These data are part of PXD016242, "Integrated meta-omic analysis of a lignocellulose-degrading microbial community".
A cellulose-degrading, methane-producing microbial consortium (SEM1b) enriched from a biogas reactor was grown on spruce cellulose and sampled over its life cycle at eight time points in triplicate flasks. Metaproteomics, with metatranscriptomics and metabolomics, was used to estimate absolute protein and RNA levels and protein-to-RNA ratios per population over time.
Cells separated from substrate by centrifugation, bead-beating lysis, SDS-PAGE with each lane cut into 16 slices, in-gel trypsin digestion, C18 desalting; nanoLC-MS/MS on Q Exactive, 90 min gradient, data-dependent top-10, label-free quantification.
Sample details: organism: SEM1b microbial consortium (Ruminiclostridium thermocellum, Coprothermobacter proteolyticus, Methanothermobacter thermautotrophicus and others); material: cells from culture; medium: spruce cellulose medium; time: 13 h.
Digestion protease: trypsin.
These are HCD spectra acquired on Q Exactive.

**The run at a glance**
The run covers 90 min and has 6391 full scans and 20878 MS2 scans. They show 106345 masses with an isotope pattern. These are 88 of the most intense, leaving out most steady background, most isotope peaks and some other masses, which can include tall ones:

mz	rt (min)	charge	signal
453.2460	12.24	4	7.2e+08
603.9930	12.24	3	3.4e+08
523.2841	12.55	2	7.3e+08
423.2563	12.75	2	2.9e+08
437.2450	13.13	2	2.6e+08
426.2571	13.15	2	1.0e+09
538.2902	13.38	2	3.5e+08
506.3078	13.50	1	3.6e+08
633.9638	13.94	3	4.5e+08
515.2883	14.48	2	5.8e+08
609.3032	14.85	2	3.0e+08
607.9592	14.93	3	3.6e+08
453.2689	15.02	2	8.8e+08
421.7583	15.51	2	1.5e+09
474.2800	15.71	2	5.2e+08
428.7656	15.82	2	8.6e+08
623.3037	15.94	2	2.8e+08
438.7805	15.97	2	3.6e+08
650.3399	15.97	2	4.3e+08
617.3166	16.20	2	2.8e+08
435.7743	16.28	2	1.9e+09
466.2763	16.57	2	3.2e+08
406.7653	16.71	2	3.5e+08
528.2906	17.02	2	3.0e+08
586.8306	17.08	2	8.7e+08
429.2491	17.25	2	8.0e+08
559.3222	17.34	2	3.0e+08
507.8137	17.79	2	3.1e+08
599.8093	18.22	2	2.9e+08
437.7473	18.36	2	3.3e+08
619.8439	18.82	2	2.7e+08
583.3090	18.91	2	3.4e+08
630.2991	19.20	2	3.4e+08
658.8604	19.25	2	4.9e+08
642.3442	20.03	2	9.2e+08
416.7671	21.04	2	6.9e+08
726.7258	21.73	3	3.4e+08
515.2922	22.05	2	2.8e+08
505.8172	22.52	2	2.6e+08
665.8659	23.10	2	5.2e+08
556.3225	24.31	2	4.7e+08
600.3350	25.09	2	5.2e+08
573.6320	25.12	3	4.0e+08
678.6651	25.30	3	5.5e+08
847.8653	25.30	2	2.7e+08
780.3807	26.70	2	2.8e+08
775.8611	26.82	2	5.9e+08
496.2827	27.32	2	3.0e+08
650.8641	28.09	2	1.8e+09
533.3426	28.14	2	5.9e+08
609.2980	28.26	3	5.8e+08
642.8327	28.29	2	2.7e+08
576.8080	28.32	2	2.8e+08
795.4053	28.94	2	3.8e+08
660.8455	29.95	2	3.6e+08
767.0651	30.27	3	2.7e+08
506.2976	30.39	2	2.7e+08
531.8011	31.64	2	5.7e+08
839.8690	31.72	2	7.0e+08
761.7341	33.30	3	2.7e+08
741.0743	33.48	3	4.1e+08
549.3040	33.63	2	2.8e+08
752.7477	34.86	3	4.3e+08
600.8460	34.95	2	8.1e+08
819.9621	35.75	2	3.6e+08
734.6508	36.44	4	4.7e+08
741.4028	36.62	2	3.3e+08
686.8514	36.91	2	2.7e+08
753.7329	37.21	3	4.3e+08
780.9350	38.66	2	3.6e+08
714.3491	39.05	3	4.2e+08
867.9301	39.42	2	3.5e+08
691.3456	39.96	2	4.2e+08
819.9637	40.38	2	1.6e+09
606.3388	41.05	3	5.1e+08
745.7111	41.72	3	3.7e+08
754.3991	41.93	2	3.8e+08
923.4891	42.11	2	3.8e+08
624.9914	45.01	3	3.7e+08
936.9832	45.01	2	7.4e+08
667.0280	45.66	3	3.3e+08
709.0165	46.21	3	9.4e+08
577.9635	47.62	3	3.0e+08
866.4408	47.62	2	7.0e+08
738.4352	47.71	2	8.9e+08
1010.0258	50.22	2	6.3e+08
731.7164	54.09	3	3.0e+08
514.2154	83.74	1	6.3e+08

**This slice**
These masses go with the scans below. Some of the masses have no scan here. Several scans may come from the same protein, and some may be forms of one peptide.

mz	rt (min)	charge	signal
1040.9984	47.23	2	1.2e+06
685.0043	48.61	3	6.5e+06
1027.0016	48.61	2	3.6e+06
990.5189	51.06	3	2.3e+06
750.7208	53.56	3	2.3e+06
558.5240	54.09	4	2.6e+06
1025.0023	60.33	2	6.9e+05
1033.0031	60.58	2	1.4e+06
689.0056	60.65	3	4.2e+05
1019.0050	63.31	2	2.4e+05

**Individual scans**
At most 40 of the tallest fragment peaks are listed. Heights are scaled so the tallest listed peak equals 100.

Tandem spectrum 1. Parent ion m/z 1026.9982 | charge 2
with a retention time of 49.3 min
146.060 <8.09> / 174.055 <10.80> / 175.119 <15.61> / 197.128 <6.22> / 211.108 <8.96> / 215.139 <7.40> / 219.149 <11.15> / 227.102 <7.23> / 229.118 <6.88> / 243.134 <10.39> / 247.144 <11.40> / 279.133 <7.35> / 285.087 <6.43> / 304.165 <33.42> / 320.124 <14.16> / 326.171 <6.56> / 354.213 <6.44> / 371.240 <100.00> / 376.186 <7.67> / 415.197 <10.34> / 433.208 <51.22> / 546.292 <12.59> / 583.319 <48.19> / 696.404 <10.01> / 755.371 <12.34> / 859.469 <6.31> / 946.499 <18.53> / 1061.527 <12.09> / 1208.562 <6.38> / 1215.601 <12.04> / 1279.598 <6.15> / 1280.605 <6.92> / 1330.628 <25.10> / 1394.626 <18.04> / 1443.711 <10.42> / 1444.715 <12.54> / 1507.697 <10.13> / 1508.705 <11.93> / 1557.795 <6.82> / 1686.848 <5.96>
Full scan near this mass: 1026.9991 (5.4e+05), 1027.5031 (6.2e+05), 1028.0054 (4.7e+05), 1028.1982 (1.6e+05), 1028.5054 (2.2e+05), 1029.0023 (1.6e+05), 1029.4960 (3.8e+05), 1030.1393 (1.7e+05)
Interpretation: IW[Trp->Kynurenin]ELIDAM[Oxidation]DSYIPDPVR
How sure: probable
Protein: Elongation factor Tu (tuf, B5Y989, Coprothermobacter proteolyticus)
Fragment assignments:
ion	m/z
y3	371.240
b3	433.208
y5	583.319
b2	304.165
y12-CH4SO	1330.628
y8	946.499
y12	1394.626
y1	175.119
int W[Trp->Kynurenin]E	320.124
b4	546.292
y13-CH4SO+i	1444.715
y9	1061.527
y11-CH4SO	1215.601
y13+i	1508.705
y13-CH4SO	1443.711
int EL	243.134
b3-H2O	415.197
y13	1507.697
y6	696.404
int EL-CO	215.139
y11+i	1280.605
int ID	229.118
int IPD	326.171
y3-NH3	354.213
y10	1208.562
y7	859.469
int PV	197.128
y11	1279.598

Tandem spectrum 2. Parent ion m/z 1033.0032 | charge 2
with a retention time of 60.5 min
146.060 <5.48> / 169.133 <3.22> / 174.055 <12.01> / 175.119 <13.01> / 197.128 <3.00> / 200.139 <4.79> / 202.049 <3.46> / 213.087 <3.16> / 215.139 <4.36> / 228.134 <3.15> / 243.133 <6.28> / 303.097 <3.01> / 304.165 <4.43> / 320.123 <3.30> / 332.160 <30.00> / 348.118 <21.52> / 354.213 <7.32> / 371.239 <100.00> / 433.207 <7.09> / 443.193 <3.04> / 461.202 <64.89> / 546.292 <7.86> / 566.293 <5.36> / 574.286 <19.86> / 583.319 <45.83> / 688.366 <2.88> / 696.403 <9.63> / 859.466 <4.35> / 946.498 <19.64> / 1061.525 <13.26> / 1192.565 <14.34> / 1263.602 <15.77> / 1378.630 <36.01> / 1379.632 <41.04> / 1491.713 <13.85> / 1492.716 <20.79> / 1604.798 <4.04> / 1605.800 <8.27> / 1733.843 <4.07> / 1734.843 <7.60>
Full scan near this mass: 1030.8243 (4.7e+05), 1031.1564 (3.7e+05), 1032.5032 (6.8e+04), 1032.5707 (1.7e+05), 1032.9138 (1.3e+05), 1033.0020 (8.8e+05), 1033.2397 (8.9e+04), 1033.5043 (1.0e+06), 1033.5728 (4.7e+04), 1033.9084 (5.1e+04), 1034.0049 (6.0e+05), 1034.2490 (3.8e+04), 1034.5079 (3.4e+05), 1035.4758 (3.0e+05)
Compared with scan 1, this peptide measures about 12.01 Da heavier. Shared peaks include scan 1's y1, y3, y5, y6, y7, y8 and y9.
Interpretation: IW[Dioxidation]ELIDAMDSYIPDPVR
How sure: probable
Protein: Elongation factor Tu (tuf, B5Y989, Coprothermobacter proteolyticus)
Fragment assignments:
ion	m/z
y3	371.239
b3	461.202
y5	583.319
y12+i	1379.632
y12	1378.630
b2	332.160
int W[Dioxidation]E	348.118
y13+i	1492.716
b4	574.286
y8	946.498
y11	1263.602
y10	1192.565
y13	1491.713
y9	1061.525
y1	175.119
y6	696.403
a4	546.292
y15+i	1734.843
y3-NH3	354.213
a3	433.207
int EL	243.133
y5-NH3	566.293
a2	304.165
int EL-CO	215.139
y7	859.466
y15	1733.843
y14	1604.798
int W[Dioxidation]E-CO	320.123
int PV-CO	169.133
int PD	213.087
b3-H2O	443.193
int PV	197.128

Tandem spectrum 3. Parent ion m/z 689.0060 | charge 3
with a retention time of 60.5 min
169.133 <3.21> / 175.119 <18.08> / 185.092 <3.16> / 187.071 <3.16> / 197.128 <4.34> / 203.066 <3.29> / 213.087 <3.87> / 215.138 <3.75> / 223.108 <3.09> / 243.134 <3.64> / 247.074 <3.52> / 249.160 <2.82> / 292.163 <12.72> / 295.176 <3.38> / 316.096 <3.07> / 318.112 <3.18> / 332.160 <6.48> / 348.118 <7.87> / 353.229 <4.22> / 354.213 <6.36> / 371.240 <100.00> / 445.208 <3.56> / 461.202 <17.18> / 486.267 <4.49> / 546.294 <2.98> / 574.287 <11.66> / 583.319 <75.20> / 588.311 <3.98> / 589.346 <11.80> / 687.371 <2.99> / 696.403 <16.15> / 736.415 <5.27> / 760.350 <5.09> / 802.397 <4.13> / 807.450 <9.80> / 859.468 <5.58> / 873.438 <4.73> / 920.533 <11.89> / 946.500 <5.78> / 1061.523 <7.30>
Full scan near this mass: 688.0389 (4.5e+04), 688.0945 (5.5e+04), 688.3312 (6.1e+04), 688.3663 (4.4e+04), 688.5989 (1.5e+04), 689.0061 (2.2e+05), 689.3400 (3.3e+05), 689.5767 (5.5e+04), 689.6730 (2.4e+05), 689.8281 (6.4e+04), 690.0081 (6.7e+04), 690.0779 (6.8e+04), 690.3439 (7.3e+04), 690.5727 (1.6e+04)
Same neutral mass as scan 2, at another charge and at about the same time. Recurring here: scan 2's b4, y1, y3, y5, y6, y7, y8 and y9.
Interpretation: IW[Dioxidation]ELIDAMDSYIPDPVR
How sure: probable
Protein: Elongation factor Tu (tuf, B5Y989, Coprothermobacter proteolyticus)
Fragment assignments:
ion	m/z
y3	371.240
y5	583.319
y1	175.119
b3	461.202
y6	696.403
y5^2	292.163
b4	574.287
int W[Dioxidation]E	348.118
y9	1061.523
b2	332.160
y3-NH3	354.213
y8	946.500
y7	859.468
b7	873.438
y4	486.267
int PV	197.128
y3-H2O	353.229
b6	802.397
int PD	213.087
int EL-CO	215.138
int EL	243.134
int MD	247.074
int DS	203.066
int PV-CO	169.133
int DAM	318.112
int PD-CO	185.092
int DA	187.071
b5	687.371
a4	546.294

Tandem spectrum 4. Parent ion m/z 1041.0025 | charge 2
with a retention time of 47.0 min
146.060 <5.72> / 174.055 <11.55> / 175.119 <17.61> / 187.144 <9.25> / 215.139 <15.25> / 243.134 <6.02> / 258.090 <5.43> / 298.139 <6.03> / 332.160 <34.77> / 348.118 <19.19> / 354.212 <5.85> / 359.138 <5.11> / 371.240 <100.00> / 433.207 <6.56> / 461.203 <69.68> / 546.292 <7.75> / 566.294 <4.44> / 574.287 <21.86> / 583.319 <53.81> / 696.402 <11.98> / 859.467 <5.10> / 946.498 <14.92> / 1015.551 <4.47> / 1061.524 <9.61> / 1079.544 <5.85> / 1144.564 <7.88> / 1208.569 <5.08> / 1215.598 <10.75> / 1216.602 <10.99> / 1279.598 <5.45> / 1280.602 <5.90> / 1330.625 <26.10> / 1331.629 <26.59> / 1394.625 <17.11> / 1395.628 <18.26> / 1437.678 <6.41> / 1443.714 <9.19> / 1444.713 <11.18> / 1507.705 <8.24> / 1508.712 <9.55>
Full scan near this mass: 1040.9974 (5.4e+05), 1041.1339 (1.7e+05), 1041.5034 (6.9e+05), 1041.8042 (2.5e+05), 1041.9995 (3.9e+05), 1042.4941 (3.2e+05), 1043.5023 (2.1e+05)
Relative to scan 3, this peptide measures about 15.99 Da heavier. Recurring here: that scan's b4, y1, y3, y5, y6, y7, y8 and y9.
Interpretation: IW[Dioxidation]ELIDAM[Oxidation]DSYIPDPVR
How sure: probable
Protein: Elongation factor Tu (tuf, B5Y989, Coprothermobacter proteolyticus)
Fragment assignments:
ion	m/z
y3	371.240
b3	461.203
y5	583.319
b2	332.160
y12-CH4SO+i	1331.629
y12-CH4SO	1330.625
b4	574.287
int W[Dioxidation]E	348.118
y12+i	1395.628
y1	175.119
y12	1394.625
int EL-CO	215.139
y8	946.498
y6	696.402
y13-CH4SO+i	1444.713
y11-CH4SO+i	1216.602
y11-CH4SO	1215.598
y9	1061.524
y13+i	1508.712
y13-CH4SO	1443.714
y13	1507.705
y10-CH4SO	1144.564
a4	546.292
a3	433.207
int EL	243.134
y11+i	1280.602
y3-NH3	354.212
y11	1279.598
y7	859.467
y10	1208.569
y5-NH3	566.294

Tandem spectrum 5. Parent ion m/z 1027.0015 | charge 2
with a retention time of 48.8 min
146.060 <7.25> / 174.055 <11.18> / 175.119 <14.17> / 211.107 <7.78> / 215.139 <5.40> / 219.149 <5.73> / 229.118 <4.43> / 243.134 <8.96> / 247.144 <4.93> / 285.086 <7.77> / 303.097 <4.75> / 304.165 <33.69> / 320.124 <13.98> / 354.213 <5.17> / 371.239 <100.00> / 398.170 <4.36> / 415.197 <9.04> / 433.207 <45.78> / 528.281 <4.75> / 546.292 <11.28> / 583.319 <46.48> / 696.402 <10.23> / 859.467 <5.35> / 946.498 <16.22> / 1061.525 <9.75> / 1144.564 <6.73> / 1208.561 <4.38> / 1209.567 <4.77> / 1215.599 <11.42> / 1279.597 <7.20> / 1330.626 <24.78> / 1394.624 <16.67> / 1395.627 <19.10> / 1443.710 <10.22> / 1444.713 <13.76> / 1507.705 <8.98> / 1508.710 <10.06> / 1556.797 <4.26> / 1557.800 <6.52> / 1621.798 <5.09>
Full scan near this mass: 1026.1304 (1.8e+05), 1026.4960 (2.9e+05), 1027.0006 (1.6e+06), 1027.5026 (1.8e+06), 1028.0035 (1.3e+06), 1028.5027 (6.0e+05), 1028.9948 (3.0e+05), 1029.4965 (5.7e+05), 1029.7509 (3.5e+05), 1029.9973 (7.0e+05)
Same precursor as scan 1. The peaks in common include scan 1's y6, y7, y8, y9, y10, y11, y12 and y13.
Interpretation: IW[Trp->Kynurenin]ELIDAM[Oxidation]DSYIPDPVR
How sure: probable
Protein: Elongation factor Tu (tuf, B5Y989, Coprothermobacter proteolyticus)
Fragment assignments:
ion	m/z
y3	371.239
y5	583.319
b3	433.207
b2	304.165
y12-CH4SO	1330.626
y12+i	1395.627
y12	1394.624
y8	946.498
y1	175.119
int W[Trp->Kynurenin]E	320.124
y13-CH4SO+i	1444.713
y11-CH4SO	1215.599
b4	546.292
y6	696.402
y13-CH4SO	1443.710
y13+i	1508.710
y9	1061.525
b3-H2O	415.197
y13	1507.705
int EL	243.134
y11	1279.597
y10-CH4SO	1144.564
y14-CH4SO+i	1557.800
int EL-CO	215.139
y7	859.467
y3-NH3	354.213
y10+i	1209.567
b4-H2O	528.281
int ID	229.118
y10	1208.561
y14-CH4SO	1556.797

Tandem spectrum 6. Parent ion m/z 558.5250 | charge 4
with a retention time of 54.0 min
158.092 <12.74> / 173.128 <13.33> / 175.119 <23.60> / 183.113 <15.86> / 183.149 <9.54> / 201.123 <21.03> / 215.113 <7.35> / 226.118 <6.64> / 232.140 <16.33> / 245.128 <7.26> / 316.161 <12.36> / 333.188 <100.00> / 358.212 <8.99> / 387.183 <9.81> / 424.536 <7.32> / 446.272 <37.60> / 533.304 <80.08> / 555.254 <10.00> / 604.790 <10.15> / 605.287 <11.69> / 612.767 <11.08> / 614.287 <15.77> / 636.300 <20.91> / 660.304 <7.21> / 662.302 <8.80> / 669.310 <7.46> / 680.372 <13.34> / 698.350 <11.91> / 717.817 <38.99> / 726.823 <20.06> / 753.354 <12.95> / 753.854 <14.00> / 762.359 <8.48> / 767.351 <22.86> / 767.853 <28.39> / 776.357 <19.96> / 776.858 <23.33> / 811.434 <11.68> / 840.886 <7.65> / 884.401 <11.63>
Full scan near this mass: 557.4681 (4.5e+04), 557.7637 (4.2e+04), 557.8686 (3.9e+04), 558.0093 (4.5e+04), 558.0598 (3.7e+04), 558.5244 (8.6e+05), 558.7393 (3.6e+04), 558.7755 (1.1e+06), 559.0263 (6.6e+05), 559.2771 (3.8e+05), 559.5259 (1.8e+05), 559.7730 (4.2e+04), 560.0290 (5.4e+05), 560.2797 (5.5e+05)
Interpretation: no confident match

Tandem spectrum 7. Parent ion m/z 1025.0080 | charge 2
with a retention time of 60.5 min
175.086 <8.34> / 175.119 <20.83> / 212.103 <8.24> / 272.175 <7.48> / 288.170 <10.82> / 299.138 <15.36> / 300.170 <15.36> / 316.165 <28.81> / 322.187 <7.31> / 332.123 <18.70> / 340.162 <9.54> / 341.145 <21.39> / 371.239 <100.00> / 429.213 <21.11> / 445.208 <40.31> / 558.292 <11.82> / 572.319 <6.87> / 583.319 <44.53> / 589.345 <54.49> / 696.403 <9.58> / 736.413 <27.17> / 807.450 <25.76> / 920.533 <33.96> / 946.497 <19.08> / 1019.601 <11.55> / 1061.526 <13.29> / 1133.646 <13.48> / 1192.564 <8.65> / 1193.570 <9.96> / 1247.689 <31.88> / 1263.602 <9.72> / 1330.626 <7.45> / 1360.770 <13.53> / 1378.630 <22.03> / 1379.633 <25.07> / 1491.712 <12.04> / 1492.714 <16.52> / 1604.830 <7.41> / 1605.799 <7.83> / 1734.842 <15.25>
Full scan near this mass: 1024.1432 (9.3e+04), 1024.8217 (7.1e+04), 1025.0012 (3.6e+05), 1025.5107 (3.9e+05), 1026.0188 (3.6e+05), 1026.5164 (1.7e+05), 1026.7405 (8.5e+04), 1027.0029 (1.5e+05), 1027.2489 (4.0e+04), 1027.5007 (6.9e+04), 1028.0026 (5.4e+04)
Relative to scan 1, the neutral mass is about 3.98 Da lighter. The peaks in common include scan 1's y1, y3, y5, y6, y8 and y9.
Interpretation: IW[Oxidation]ELIDAMDSYIPDPVR
How sure: confident
Protein: Elongation factor Tu (tuf, B5Y989, Coprothermobacter proteolyticus)
Fragment assignments:
ion	m/z
y3	371.239
y5	583.319
b3	445.208
b2	316.165
y12+i	1379.633
y12	1378.630
y1	175.119
y8	946.497
int W[Oxidation]E	332.123
y13+i	1492.714
y9	1061.526
y13	1491.712
b4	558.292
a2	288.170
y10+i	1193.570
y11	1263.602
y6	696.403
y10	1192.564

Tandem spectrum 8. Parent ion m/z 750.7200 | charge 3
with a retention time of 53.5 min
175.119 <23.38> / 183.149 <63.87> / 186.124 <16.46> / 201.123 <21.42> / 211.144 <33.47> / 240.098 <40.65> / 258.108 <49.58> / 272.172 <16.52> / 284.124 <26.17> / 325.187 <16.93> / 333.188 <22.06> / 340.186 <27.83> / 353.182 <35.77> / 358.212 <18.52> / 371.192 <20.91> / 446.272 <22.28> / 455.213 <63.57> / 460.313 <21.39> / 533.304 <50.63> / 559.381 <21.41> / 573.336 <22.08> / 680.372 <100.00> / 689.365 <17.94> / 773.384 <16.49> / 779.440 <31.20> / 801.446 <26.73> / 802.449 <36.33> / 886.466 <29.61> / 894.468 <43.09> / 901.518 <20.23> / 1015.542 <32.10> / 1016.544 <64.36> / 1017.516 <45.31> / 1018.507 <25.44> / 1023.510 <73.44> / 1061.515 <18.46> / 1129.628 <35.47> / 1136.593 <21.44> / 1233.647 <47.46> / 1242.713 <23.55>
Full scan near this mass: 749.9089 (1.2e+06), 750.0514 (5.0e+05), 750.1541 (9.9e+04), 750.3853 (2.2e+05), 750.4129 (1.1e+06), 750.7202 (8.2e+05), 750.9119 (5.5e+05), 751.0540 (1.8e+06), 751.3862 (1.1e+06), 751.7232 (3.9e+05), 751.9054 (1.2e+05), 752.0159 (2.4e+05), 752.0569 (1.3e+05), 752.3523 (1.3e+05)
Interpretation: EVDK[Carbamidomethyl]PFLMPIEDVFSITGR
How sure: possible
Protein: Elongation factor Tu (tuf, B5Y989, Coprothermobacter proteolyticus), if the peptide is right
Fragment assignments:
ion	m/z
y6	680.372
y9	1023.510
int PI-CO	183.149
int PIED	455.213
y5	533.304
y11	1233.647
b8	1017.516
y8	894.468
int PI	211.144
y7	779.440
b7	886.466
int PIE	340.186
y1	175.119
y4	446.272
y3	333.188
y10	1136.593
a2	201.123
int PFL	358.212
b6	773.384

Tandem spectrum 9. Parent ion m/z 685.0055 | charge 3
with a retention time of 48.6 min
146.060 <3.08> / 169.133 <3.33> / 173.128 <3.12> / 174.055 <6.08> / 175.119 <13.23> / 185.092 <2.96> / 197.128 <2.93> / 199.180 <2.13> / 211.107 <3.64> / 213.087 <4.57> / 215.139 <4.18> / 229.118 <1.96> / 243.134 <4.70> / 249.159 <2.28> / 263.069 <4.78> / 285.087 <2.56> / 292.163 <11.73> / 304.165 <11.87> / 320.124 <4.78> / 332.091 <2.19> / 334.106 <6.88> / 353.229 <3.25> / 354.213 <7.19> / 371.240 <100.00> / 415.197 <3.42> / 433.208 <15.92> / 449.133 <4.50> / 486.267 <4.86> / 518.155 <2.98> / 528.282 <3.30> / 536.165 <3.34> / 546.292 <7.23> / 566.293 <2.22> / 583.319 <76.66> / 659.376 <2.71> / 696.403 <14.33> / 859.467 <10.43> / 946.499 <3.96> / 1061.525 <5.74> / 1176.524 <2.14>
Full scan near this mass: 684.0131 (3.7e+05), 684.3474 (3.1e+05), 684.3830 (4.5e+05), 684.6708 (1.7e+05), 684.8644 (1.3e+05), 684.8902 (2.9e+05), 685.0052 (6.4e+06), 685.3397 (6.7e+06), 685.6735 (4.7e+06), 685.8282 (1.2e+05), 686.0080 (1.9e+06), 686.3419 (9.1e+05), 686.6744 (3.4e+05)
Same neutral mass as scan 5, in a different charge state and at about the same time. The peaks in common include that scan's b4, y1, y3, y5, y6, y7, y8 and y9.
Interpretation: IW[Trp->Kynurenin]ELIDAM[Oxidation]DSYIPDPVR
How sure: probable
Protein: Elongation factor Tu (tuf, B5Y989, Coprothermobacter proteolyticus)
Fragment assignments:
ion	m/z
y3	371.240
y5	583.319
b3	433.208
y6	696.403
y1	175.119
b2	304.165
y5^2	292.163
y7	859.467
b4	546.292
y3-NH3	354.213
int DAM[Oxidation]	334.106
y9	1061.525
y4	486.267
int M[Oxidation]D	263.069
int W[Trp->Kynurenin]E	320.124
int EL	243.134
int PD	213.087
int DAM[Oxidation]D	449.133
int EL-CO	215.139
y8	946.499
b3-H2O	415.197
int PV-CO	169.133
b4-H2O	528.282
y3-H2O	353.229
int PD-CO	185.092
int PV	197.128
b5	659.376
y5-NH3	566.293
b10-H2O	1176.524
int ID	229.118

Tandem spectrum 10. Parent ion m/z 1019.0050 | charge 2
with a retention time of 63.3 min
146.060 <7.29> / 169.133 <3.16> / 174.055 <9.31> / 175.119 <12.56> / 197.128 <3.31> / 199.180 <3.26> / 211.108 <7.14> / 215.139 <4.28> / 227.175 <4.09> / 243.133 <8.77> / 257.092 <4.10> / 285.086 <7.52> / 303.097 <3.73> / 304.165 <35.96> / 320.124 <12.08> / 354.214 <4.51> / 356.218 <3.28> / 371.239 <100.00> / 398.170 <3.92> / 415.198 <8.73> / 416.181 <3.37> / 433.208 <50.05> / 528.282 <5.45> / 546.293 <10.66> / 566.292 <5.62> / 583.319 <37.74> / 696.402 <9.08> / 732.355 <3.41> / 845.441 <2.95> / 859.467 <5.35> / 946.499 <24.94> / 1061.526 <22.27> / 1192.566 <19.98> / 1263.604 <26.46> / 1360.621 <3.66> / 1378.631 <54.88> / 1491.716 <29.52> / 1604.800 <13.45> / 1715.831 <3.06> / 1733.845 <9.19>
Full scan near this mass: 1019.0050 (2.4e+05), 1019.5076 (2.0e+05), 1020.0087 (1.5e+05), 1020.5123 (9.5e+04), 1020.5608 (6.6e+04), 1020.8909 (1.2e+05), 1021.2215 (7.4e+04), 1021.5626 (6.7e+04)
Against scan 1, this peptide measures about 15.99 Da lighter. The peaks in common include that scan's b4, y1, y3, y5, y6, y7, y8 and y9. Shifted by that mass: that scan's y10 to 1192.566, y11 to 1263.604, y12 to 1378.631, y13 to 1491.716.
Interpretation: IW[Trp->Kynurenin]ELIDAMDSYIPDPVR
How sure: probable
Protein: Elongation factor Tu (tuf, B5Y989, Coprothermobacter proteolyticus)
Fragment assignments:
ion	m/z
y3	371.239
y12	1378.631
b3	433.208
y5	583.319
b2	304.165
y13	1491.716
y11	1263.604
y8	946.499
y9	1061.526
y10	1192.566
y14	1604.800
y1	175.119
int W[Trp->Kynurenin]E	320.124
b4	546.293
y15	1733.845
y6	696.402
int EL	243.133
b3-H2O	415.198
y5-NH3	566.292
b4-H2O	528.282
y7	859.467
y3-NH3	354.214
int EL-CO	215.139
int LI	227.175
y12-H2O	1360.621
int PV	197.128
int ELI	356.218
int LI-CO	199.180
int PV-CO	169.133
y15-H2O	1715.831
b7	845.441

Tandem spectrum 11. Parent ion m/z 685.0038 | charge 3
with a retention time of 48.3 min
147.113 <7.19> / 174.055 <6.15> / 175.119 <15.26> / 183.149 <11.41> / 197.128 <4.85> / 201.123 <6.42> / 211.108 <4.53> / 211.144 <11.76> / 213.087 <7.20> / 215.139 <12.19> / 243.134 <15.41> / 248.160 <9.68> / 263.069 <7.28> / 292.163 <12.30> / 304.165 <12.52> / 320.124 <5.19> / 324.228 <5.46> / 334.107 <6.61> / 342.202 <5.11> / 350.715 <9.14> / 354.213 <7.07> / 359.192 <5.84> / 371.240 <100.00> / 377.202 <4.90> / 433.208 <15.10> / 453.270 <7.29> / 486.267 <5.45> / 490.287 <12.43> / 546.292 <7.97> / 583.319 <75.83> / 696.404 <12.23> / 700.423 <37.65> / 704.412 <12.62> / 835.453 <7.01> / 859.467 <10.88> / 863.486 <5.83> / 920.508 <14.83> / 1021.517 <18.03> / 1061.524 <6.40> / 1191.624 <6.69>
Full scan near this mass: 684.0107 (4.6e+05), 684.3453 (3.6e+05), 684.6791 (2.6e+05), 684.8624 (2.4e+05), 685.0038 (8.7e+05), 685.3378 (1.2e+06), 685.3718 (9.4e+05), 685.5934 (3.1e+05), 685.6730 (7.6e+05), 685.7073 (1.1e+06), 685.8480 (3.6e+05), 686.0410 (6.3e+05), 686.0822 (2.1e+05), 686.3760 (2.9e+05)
The same neutral mass as scan 5, at another charge and at about the same time. The peaks in common include scan 5's b3, b4, y1, y3, y5, y6, y7 and y9.
Interpretation: IW[Trp->Kynurenin]ELIDAM[Oxidation]DSYIPDPVR
How sure: probable
Protein: Elongation factor Tu (tuf, B5Y989, Coprothermobacter proteolyticus)
Fragment assignments:
ion	m/z
y3	371.240
y5	583.319
int EL	243.134
y1	175.119
b3	433.208
b2	304.165
y5^2	292.163
y6	696.404
int EL-CO	215.139
int IP	211.144
int IP-CO	183.149
y7	859.467
b4	546.292
int M[Oxidation]D	263.069
int PD	213.087
y3-NH3	354.213
int DAM[Oxidation]	334.107
y9	1061.524
y4	486.267
int W[Trp->Kynurenin]E	320.124
int LID	342.202
int PV	197.128

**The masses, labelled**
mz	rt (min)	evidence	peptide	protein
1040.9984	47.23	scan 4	IW[Dioxidation]ELIDAM[Oxidation]DSYIPDPVR	tuf
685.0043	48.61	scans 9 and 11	IW[Trp->Kynurenin]ELIDAM[Oxidation]DSYIPDPVR	tuf
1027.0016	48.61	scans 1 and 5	IW[Trp->Kynurenin]ELIDAM[Oxidation]DSYIPDPVR	tuf
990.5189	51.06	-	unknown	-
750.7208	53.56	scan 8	EVDK[Carbamidomethyl]PFLMPIEDVFSITGR (uncertain)	tuf, if the peptide is right
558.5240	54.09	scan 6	unknown	-
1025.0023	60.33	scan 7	IW[Oxidation]ELIDAMDSYIPDPVR	tuf
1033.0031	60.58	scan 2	IW[Dioxidation]ELIDAMDSYIPDPVR	tuf
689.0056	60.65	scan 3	IW[Dioxidation]ELIDAMDSYIPDPVR	tuf
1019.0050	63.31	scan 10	IW[Trp->Kynurenin]ELIDAMDSYIPDPVR	tuf